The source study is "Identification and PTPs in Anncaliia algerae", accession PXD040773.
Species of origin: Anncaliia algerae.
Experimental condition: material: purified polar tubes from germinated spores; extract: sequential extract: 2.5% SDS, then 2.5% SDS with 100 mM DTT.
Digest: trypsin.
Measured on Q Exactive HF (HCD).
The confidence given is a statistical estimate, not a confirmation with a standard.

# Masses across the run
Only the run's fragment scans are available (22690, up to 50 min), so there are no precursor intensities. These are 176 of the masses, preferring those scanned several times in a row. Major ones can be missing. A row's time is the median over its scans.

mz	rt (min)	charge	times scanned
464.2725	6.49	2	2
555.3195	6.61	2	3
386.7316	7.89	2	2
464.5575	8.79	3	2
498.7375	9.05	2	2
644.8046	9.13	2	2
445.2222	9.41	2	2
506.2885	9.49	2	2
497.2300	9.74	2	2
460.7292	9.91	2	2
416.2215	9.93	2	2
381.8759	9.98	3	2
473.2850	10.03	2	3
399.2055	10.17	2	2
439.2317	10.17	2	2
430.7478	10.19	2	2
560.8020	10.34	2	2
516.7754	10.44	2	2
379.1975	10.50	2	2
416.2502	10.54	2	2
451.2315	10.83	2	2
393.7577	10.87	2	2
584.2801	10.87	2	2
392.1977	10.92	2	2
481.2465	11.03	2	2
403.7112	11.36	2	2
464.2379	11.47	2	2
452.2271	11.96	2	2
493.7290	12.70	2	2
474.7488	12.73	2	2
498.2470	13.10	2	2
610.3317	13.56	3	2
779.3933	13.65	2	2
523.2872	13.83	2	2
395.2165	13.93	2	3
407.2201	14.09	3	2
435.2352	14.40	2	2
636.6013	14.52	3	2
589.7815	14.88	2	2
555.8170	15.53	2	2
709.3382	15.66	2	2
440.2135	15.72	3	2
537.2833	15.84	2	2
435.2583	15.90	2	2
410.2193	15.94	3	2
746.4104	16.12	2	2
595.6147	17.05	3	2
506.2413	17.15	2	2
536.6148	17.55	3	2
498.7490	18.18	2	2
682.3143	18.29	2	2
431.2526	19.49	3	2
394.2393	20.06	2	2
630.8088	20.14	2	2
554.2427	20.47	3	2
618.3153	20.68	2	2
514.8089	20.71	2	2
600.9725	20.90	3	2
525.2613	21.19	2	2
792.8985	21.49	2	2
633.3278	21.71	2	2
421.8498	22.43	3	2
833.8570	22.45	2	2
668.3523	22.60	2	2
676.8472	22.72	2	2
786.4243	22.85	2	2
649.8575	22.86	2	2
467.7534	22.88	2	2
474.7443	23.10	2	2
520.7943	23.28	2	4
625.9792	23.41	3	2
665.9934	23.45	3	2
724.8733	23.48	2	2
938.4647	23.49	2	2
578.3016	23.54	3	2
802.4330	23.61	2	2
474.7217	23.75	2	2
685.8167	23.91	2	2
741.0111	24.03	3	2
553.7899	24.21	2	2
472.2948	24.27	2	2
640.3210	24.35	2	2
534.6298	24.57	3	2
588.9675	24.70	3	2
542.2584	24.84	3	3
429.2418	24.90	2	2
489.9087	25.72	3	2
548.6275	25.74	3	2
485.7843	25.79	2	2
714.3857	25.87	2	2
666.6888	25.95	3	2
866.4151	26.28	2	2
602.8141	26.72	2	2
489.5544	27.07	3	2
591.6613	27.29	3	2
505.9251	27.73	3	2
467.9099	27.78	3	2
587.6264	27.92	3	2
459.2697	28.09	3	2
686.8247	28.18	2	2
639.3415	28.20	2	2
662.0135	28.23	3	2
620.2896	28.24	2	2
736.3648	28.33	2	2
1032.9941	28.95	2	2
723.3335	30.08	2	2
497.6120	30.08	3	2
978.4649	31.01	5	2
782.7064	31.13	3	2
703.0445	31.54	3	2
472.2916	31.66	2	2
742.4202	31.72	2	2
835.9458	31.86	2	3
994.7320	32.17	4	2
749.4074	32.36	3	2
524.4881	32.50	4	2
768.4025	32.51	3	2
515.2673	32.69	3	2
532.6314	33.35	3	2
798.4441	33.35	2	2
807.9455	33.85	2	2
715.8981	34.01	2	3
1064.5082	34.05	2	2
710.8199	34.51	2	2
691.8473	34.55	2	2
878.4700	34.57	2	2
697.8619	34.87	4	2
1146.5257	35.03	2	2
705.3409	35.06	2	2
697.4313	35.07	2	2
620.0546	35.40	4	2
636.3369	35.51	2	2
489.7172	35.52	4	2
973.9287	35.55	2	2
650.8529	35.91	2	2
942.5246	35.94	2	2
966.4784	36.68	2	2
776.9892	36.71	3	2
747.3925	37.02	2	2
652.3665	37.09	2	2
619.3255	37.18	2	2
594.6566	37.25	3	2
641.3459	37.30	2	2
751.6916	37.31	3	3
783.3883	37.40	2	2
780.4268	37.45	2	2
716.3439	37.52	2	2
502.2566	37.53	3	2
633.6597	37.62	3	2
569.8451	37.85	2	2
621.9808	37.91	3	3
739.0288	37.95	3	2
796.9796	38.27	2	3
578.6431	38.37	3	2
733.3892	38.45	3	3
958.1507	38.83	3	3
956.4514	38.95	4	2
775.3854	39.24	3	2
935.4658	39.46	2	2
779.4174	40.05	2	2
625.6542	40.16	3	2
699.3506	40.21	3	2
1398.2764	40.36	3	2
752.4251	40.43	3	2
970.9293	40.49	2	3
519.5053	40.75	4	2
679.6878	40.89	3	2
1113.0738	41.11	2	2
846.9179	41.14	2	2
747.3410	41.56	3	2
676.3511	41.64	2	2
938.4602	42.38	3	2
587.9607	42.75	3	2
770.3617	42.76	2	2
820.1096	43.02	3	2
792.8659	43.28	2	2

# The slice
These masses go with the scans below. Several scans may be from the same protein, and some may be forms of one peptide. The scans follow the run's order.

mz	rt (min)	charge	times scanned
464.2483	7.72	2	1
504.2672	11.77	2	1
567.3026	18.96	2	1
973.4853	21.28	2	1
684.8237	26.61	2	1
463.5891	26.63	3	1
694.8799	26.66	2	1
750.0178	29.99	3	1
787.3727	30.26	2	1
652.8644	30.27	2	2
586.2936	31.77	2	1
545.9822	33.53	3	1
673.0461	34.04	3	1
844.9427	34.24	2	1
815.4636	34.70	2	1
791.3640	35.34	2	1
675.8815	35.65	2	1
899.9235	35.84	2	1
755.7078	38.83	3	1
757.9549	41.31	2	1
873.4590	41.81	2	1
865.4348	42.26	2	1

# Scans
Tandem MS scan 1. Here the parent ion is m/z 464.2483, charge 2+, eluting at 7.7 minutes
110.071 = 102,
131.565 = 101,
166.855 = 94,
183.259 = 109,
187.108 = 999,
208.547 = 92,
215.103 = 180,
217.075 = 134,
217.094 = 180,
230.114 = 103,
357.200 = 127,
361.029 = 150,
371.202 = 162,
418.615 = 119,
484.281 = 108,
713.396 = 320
Candidate peptides:
1. DVTQIHSK | 0.90
Peak annotations: 187.11 = a2, 713.40 = y6, 215.10 = b2, 371.20 = y3, 357.20 = y6²⁺, 484.28 = y4, 230.11 = internal-TQ, 110.07 = imm. H

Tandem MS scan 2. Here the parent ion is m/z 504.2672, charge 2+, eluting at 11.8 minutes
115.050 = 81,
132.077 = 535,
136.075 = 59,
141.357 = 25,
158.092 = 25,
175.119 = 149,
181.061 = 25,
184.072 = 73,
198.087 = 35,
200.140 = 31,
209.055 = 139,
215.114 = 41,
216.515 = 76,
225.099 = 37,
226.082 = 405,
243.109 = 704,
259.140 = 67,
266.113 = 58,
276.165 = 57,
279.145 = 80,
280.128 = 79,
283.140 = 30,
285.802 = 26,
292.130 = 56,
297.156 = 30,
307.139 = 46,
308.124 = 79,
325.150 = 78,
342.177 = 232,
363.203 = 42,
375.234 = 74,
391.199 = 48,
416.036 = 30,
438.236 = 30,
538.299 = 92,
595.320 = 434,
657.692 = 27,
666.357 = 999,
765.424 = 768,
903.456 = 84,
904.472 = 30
Candidate peptides:
1. NQVAGYVTR | 0.99
Peak annotations: 666.36 = y6, 765.42 = y7, 243.11 = b2, 595.32 = y5, 226.08 = b2-NH3, 342.18 = b3, 175.12 = y1, 538.30 = y4, 325.15 = b3-NH3, 375.23 = y3, 259.14 = y2-NH3, 136.08 = imm. Y, 276.17 = y2, 292.13 = internal-AGY, 391.20 = internal-VAGY, 215.11 = a2, 225.10 = b2-H2O, 438.24 = y8-H2O²⁺, 158.09 = y1-NH3

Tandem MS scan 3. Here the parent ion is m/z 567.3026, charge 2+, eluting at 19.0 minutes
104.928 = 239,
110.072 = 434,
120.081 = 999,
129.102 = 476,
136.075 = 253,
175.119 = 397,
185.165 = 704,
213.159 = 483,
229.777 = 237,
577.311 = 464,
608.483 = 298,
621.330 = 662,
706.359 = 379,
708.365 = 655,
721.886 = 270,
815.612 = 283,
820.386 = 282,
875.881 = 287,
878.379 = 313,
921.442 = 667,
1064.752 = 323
Candidate peptides:
1. VLTNEMASIR | 0.99
Peak annotations: 185.17 = a2, 921.44 = y8, 213.16 = b2, 577.31 = y5, 175.12 = y1, 706.36 = y6, 820.39 = y7

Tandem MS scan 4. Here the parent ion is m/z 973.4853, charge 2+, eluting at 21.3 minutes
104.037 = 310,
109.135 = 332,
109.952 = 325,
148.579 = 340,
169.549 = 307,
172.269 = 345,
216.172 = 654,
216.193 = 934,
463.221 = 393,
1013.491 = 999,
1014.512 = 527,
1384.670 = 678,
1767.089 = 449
Candidate peptides:
1. ALYDVENKPTQVSYYR | 0.60
Peak annotations: 1013.49 = y8, 1384.67 = y11, 463.22 = b4

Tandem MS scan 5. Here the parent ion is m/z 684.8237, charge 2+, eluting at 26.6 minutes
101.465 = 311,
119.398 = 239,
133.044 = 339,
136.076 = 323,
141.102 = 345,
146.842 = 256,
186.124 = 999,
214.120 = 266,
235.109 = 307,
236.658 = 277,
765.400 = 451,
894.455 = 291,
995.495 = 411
Candidate peptides:
1. NVC(cam)TEAGMFALR | 0.90
Peak annotations: 186.12 = a2, 765.40 = y7, 995.50 = y9, 133.04 = imm. C(cam), 894.46 = y8, 214.12 = b2

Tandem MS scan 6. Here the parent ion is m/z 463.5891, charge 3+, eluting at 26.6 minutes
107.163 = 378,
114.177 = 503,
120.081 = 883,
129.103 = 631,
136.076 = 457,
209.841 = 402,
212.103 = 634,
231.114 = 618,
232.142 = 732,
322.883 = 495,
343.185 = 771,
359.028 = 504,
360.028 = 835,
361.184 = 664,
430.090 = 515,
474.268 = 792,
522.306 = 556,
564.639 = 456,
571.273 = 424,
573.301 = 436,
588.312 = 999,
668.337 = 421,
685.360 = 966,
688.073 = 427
Candidate peptides:
1. KVEFSLPNLEGR | 0.90
Peak annotations: 588.31 = y5, 685.36 = y6, 120.08 = imm. F, 474.27 = y4, 343.19 = y6²⁺, 232.14 = y2, 361.18 = y3, 212.10 = internal-PN, 573.30 = b5-H2O, 668.34 = y6-NH3

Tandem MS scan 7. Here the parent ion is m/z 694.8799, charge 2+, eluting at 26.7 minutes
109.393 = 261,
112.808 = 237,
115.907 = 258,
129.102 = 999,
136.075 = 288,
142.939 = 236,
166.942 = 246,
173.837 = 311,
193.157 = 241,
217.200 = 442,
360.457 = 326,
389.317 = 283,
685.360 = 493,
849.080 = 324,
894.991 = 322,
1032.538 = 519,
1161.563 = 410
Candidate peptides:
1. KVEFSLPNLEGR | 0.60
Peak annotations: 1032.54 = y9, 685.36 = y6

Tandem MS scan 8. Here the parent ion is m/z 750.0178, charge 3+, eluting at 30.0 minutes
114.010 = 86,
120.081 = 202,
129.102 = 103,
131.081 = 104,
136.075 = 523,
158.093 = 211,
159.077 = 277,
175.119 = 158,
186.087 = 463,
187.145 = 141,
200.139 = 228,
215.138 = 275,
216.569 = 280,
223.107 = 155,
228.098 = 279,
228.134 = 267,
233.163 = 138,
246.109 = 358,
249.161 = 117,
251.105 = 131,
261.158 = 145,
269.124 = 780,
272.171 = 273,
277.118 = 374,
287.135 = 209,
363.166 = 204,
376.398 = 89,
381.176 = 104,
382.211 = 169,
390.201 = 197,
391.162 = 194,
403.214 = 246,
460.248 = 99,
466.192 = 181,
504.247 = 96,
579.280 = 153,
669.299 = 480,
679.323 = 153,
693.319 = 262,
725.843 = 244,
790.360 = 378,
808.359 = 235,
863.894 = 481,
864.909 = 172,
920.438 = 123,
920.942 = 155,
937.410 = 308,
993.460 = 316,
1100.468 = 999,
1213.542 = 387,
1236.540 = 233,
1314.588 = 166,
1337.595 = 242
Candidate peptides:
1. TGSYLFEITNEGDKNLC(cam)MR | 0.99
Peak annotations: 136.08 = imm. Y, 863.89 = y14²⁺, 669.30 = y11²⁺, 790.36 = y13²⁺, 277.12 = internal-FE, 246.11 = b3, 993.46 = y8, 228.10 = b3-H2O, 159.08 = b2, 215.14 = internal-IT, 228.13 = internal-NL, 693.32 = y5, 725.84 = y12²⁺, 1337.60 = y11, 1236.54 = y10, 200.14 = internal-NL-CO, 158.09 = y1-NH3, 120.08 = imm. F, 390.20 = internal-LFE, 391.16 = b4-H2O, 466.19 = y3, 175.12 = y1, 920.94 = y15²⁺ isotope, 223.11 = internal-SY-CO, 579.28 = y4, 261.16 = internal-LF, 187.15 = internal-IT-CO, 233.16 = internal-LF-CO, 251.11 = internal-SY, 920.44 = y15²⁺, 131.08 = a2, 504.25 = b5-H2O

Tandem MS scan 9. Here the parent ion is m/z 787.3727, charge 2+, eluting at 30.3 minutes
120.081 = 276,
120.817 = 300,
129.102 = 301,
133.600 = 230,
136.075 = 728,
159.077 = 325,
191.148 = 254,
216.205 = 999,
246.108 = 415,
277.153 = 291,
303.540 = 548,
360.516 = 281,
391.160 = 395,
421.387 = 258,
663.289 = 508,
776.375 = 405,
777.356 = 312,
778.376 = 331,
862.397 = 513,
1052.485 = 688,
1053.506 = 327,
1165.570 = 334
Relative to scan 8, the neutral mass is about 674.30 Da lighter. Shared peaks include scan 8's b2 and b3. Moved by the same mass: that scan's y11 to 663.29 (y6 here).
Candidate peptides:
1. TGSYLFEITNEGDK | 0.90
Peak annotations: 136.08 = imm. Y, 1052.49 = y9, 663.29 = y6, 246.11 = b3, 776.38 = y7, 391.16 = b4-H2O, 1165.57 = y10, 778.38 = p-H2O²⁺, 159.08 = b2, 129.10 = y1-H2O, 277.15 = internal-YL, 120.08 = imm. F

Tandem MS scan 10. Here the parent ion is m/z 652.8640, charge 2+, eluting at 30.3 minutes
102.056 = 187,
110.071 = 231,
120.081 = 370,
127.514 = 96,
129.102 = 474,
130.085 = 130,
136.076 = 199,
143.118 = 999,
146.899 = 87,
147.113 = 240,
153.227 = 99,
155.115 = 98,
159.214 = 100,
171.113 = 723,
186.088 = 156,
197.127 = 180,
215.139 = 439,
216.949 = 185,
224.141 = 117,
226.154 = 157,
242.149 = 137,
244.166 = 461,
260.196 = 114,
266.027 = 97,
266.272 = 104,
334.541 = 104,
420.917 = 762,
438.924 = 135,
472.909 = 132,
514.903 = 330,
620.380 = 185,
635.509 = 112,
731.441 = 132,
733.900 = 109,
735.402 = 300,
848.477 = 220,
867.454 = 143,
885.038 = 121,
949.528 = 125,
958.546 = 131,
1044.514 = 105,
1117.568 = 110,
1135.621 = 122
Candidate peptides:
1. AVANTLDVNFLK | 0.99
Peak annotations: 143.12 = a2, 171.11 = b2, 129.10 = y1-H2O, 120.08 = imm. F, 735.40 = y6, 147.11 = y1, 848.48 = y7, 620.38 = y5, 242.15 = b3, 130.09 = y1-NH3, 949.53 = y8, 224.14 = b3-H2O, 260.20 = y2, 1117.57 = y10-NH3

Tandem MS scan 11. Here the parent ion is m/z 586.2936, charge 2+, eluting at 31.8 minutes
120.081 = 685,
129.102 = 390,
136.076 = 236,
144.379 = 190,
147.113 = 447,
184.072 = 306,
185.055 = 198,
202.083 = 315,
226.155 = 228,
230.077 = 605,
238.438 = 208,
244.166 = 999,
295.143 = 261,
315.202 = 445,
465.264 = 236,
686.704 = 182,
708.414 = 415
Candidate peptides:
1. NDSFFFVAPK | 0.99
Peak annotations: 244.17 = y2, 120.08 = imm. F, 230.08 = b2, 147.11 = y1, 315.20 = y3, 708.41 = y6, 129.10 = y1-H2O, 202.08 = a2, 295.14 = internal-FF, 226.16 = y2-H2O

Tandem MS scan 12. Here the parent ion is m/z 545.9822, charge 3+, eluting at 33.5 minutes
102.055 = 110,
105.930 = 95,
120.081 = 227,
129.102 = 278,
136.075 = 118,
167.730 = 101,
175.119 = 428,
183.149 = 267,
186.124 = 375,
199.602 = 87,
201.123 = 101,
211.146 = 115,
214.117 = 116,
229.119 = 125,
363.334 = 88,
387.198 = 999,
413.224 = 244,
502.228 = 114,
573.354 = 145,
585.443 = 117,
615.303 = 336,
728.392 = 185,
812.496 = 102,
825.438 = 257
Candidate peptides:
1. IKEVVELPLLDPDR | 0.90
Peak annotations: 387.20 = y3, 175.12 = y1, 615.30 = y5, 183.15 = internal-LP-CO, 825.44 = y7, 413.22 = y7²⁺, 728.39 = y6, 229.12 = internal-EV, 211.15 = internal-LP, 502.23 = y4, 102.06 = imm. E, 201.12 = internal-EV-CO

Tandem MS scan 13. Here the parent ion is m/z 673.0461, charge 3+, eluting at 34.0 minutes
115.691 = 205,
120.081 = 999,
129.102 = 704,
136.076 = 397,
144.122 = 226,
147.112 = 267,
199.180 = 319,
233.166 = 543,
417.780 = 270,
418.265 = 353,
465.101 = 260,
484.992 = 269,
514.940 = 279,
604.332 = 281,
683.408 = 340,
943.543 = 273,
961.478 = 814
Candidate peptides:
1. DKKPTIIFIDEIDAIGTK | 0.90
Peak annotations: 120.08 = imm. F, 961.48 = y9, 129.10 = y1-H2O, 418.27 = y4, 683.41 = b6, 604.33 = y6, 943.54 = b8, 147.11 = y1

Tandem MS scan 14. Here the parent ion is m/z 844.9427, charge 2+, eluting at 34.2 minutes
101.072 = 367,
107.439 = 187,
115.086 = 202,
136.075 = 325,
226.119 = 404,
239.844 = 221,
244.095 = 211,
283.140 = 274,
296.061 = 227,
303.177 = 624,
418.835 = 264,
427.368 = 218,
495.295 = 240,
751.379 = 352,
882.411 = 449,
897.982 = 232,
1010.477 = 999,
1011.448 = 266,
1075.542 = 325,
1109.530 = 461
Candidate peptides:
1. LAGPQLVQMYIGDGAR | 0.90
Peak annotations: 1010.48 = y9, 303.18 = y3, 1109.53 = y10, 882.41 = y8, 226.12 = internal-PQ, 101.07 = imm. Q, 751.38 = y7, 136.08 = imm. Y, 283.14 = internal-GPQ

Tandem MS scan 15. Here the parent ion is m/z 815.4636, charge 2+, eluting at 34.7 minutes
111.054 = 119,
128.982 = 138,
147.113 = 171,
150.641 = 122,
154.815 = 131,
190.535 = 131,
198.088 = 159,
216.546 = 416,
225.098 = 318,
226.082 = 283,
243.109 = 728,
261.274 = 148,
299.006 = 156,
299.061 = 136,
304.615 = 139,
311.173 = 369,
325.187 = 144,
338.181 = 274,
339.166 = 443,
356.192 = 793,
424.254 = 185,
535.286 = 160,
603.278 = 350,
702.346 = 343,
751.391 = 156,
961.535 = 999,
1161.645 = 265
Candidate peptides:
1. QNLITVPINYDVIK | 0.90
Peak annotations: 961.54 = y8, 356.19 = b3, 243.11 = b2, 339.17 = b3-NH3, 603.28 = internal-PINYD, 702.35 = internal-PINYDV, 225.10 = b2-H2O, 226.08 = b2-NH3, 338.18 = b3-H2O, 1161.65 = y10, 424.25 = internal-VPIN, 147.11 = y1, 751.39 = y6, 325.19 = internal-PIN

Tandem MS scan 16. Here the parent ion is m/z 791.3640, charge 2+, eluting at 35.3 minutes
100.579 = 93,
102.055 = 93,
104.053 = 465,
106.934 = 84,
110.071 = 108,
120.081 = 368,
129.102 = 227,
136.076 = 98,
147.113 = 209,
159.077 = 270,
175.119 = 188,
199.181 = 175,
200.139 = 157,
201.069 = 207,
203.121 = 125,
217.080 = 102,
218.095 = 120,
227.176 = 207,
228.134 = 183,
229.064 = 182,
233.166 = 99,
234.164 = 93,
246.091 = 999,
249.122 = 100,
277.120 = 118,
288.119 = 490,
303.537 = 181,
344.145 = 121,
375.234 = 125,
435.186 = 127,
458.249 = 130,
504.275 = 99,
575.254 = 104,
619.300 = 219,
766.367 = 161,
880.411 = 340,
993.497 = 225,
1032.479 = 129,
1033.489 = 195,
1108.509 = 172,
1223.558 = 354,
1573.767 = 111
Candidate peptides:
1. MNIDDINFDEISR | 0.99
Peak annotations: 246.09 = b2, 104.05 = imm. M, 120.08 = imm. F, 1223.56 = y10, 880.41 = y7, 993.50 = y8, 619.30 = y5, 175.12 = y1, 228.13 = internal-NI, 229.06 = b2-NH3, 1108.51 = y9, 766.37 = y6, 200.14 = internal-NI-CO, 375.23 = y3, 344.15 = internal-IDD, 218.10 = a2, 504.28 = y4, 102.06 = imm. E

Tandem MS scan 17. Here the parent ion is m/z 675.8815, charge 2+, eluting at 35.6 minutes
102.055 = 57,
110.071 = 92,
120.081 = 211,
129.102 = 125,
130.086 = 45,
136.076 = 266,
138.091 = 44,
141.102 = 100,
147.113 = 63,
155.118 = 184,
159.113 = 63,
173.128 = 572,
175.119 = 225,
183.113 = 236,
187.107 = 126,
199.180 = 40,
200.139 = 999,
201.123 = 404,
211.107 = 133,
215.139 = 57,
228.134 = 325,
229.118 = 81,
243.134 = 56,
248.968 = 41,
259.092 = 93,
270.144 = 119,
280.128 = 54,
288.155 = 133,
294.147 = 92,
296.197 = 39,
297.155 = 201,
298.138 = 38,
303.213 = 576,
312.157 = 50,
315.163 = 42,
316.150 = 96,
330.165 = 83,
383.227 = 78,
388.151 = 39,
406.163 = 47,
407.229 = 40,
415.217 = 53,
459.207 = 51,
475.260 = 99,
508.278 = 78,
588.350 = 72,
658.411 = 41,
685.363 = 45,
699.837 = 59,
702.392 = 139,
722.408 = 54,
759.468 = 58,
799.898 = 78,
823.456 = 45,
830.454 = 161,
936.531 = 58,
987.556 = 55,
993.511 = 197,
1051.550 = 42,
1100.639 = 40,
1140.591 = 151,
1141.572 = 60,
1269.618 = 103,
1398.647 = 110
Candidate peptides:
1. VSLDLTTLTIM(ox)K | 0.90
Peak annotations: 187.11 = b2, 129.10 = y1-H2O, 294.15 = y2, 508.28 = y4, 159.11 = a2, 147.11 = y1, 936.53 = y8, 722.41 = y6, 415.22 = b4, 130.09 = y1-NH3, 823.46 = y7, 658.41 = y6-CH4SO, 407.23 = y3

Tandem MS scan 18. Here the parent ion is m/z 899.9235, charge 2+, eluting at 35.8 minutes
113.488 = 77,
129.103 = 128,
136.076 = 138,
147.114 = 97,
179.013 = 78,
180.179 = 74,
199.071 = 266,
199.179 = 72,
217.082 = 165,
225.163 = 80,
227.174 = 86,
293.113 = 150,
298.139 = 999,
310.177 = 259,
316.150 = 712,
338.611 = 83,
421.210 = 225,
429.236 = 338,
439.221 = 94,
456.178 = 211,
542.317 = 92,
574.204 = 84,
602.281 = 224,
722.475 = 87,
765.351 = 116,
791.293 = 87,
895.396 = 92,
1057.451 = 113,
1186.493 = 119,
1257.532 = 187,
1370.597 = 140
Candidate peptides:
1. DTVILAEYEYYEYK | 0.99
Peak annotations: 298.14 = b3-H2O, 316.15 = b3, 429.24 = b4, 199.07 = b2-H2O, 310.18 = y2, 421.21 = y3-H2O, 602.28 = y4, 456.18 = internal-YEY, 1257.53 = y9, 217.08 = b2, 293.11 = internal-EY, 1370.60 = y10, 136.08 = imm. Y, 129.10 = y1-H2O, 1186.49 = y8, 765.35 = y5, 1057.45 = y7, 147.11 = y1, 439.22 = y3, 542.32 = b5, 227.17 = internal-IL, 199.18 = internal-IL-CO

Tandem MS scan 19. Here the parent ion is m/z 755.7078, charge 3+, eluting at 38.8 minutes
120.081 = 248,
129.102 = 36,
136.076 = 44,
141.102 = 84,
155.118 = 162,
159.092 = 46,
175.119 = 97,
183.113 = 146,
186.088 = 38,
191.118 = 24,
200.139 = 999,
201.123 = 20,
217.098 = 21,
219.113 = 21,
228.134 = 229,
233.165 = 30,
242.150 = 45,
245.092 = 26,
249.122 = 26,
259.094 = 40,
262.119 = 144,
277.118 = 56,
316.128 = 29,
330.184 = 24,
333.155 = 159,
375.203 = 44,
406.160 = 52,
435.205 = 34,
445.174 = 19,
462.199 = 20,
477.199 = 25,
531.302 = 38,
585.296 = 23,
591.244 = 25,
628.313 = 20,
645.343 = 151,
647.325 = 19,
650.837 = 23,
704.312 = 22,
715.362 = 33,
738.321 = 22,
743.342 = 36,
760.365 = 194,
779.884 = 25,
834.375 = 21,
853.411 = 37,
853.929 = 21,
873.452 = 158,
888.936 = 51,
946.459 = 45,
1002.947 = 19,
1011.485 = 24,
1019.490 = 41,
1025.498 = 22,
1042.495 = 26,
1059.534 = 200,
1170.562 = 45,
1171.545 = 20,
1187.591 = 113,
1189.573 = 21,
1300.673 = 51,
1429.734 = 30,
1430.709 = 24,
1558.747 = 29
Candidate peptides:
1. NIFNAFEELQWIDNNNKR | 0.99
Peak annotations: 200.14 = a2, 120.08 = imm. F, 228.13 = b2, 1059.53 = y8, 760.37 = y6, 333.16 = internal-FNA, 873.45 = y7, 645.34 = y5, 262.12 = internal-FN, 1187.59 = y9, 175.12 = y1, 277.12 = internal-FE, 406.16 = internal-FEE, 888.94 = y14²⁺, 1300.67 = y10, 159.09 = imm. W, 1170.56 = y9-NH3, 242.15 = internal-LQ, 375.20 = b3, 1019.49 = y16²⁺, 259.09 = internal-EE, 531.30 = y4, 186.09 = internal-NA, 853.41 = y13²⁺, 743.34 = y6-NH3, 715.36 = y11²⁺, 1558.75 = y12, 1042.50 = y8-NH3, 249.12 = internal-FE-CO, 779.88 = y12²⁺, 477.20 = internal-AFEE, 191.12 = internal-AF-CO, 585.30 = y9-H2O²⁺, 650.84 = y10²⁺, 219.11 = internal-AF, 462.20 = internal-NAFE, 628.31 = y5-NH3

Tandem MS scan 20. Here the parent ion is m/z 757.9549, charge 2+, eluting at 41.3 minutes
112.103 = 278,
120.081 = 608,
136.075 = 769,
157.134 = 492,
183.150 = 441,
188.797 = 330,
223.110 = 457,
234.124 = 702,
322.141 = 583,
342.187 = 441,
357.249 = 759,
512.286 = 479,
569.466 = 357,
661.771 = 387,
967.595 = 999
Candidate peptides:
1. IASYLPMLGLVPIK | 0.60
Peak annotations: 967.60 = y9, 136.08 = imm. Y, 357.25 = y3, 322.14 = internal-ASY, 157.13 = a2, 512.29 = internal-PMLGL, 342.19 = internal-LPM

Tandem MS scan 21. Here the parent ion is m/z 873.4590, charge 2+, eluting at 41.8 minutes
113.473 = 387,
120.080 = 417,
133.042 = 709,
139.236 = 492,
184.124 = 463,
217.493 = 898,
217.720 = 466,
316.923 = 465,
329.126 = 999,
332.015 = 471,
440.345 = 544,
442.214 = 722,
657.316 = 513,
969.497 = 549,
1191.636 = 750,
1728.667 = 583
Candidate peptides:
1. APC(cam)IIFLDEIDAIGAK | 0.60
Peak annotations: 329.13 = b3, 1191.64 = y11, 442.21 = b4, 133.04 = imm. C(cam), 120.08 = imm. F

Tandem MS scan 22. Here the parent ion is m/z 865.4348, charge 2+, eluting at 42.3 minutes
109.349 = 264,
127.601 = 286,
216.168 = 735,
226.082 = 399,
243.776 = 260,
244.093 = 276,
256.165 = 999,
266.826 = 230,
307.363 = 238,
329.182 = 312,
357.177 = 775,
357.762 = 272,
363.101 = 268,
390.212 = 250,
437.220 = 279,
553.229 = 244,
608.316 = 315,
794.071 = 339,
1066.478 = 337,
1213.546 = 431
Candidate peptides:
1. AAIIFFDEVDAFGGTR isolated at M+1 | 0.90
Peak annotations: 256.17 = b3, 1213.55 = y11, 1066.48 = y10, 608.32 = y6, 390.21 = y4

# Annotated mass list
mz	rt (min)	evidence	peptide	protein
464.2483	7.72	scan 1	DVTQIHSK	40S ribosomal protein S17 (A0A059F393)
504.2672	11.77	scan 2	NQVAGYVTR	40S ribosomal protein S17 (A0A059F393)
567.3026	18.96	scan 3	VLTNEMASIR	26S proteasome regulatory subunit 6A (A0A059F237)
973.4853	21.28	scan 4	ALYDVENKPTQVSYYR (uncertain)	GOLD domain-containing protein (A0A059F3V6), if the peptide is right
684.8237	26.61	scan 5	NVC(cam)TEAGMFALR	AAA+ ATPase domain-containing protein (A0A059F184)
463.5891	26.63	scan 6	KVEFSLPNLEGR	26S proteasome regulatory subunit 7 homolog (A0A059F2V3)
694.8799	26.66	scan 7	KVEFSLPNLEGR (uncertain)	26S proteasome regulatory subunit 7 homolog (A0A059F2V3), if the peptide is right
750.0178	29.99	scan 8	TGSYLFEITNEGDKNLC(cam)MR	GOLD domain-containing protein (A0A059F3V6)
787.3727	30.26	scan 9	TGSYLFEITNEGDK	GOLD domain-containing protein (A0A059F3V6)
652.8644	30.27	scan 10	AVANTLDVNFLK	AAA+ ATPase domain-containing protein (A0A059F184)
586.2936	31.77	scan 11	NDSFFFVAPK	GOLD domain-containing protein (A0A059F3V6)
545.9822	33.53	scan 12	IKEVVELPLLDPDR	26S proteasome regulatory subunit 7 homolog (A0A059F2V3)
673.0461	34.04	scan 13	DKKPTIIFIDEIDAIGTK	26S proteasome regulatory subunit 6A (A0A059F237)
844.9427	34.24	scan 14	LAGPQLVQMYIGDGAR	26S proteasome regulatory subunit 6A (A0A059F237)
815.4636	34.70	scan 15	QNLITVPINYDVIK	Ribosomal protein S19e (A0A059F2T8)
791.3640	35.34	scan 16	MNIDDINFDEISR	26S proteasome regulatory subunit 6A (A0A059F237)
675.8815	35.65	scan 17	VSLDLTTLTIM(ox)K	AAA+ ATPase domain-containing protein (A0A059F184)
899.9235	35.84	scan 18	DTVILAEYEYYEYK	GOLD domain-containing protein (A0A059F3V6)
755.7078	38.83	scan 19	NIFNAFEELQWIDNNNKR	Ribosomal protein S19e (A0A059F2T8)
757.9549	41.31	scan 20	IASYLPMLGLVPIK (uncertain)	26S proteasome regulatory subunit 6A (A0A059F237), if the peptide is right
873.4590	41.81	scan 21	APC(cam)IIFLDEIDAIGAK (uncertain)	AAA+ ATPase domain-containing protein (A0A059F184), if the peptide is right
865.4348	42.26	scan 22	AAIIFFDEVDAFGGTR isolated at M+1	26S proteasome regulatory subunit 7 homolog (A0A059F2V3)

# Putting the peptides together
- Scans 1 and 2: 2 peptides of 40S ribosomal protein S17 (H312_00843, A0A059F393). These scans cover residues 37-44 and 48-56 of its 123 residues.
- Scans 3, 13, 14 and 16: 4 peptides of 26S proteasome regulatory subunit 6A (H312_01454, A0A059F237). These scans cover residues 39-48, 216-231, 242-259 and 338-350 of its 403 residues. Scan 20 may belong here too.
- Scans 5, 10 and 17: 3 peptides of AAA+ ATPase domain-containing protein (H312_01822, A0A059F184). These scans cover residues 102-113, 190-201 and 348-359 of its 393 residues. Scan 21 may belong here too.
- Scans 6, 12 and 22: 3 peptides of 26S proteasome regulatory subunit 7 homolog (H312_01220, A0A059F2V3). These scans cover residues 175-188, 257-272 and 326-337 of its 419 residues. Scan 7 may belong here too.
- Scans 8, 9, 11 and 18: 4 peptides of GOLD domain-containing protein (H312_00606, A0A059F3V6). These scans cover residues 30-43 and 84-112 of its 209 residues. Scan 4 may belong here too.
- Scans 15 and 19: 2 peptides of Ribosomal protein S19e (H312_01083, A0A059F2T8). These scans cover residues 24-37 and 102-119 of its 137 residues.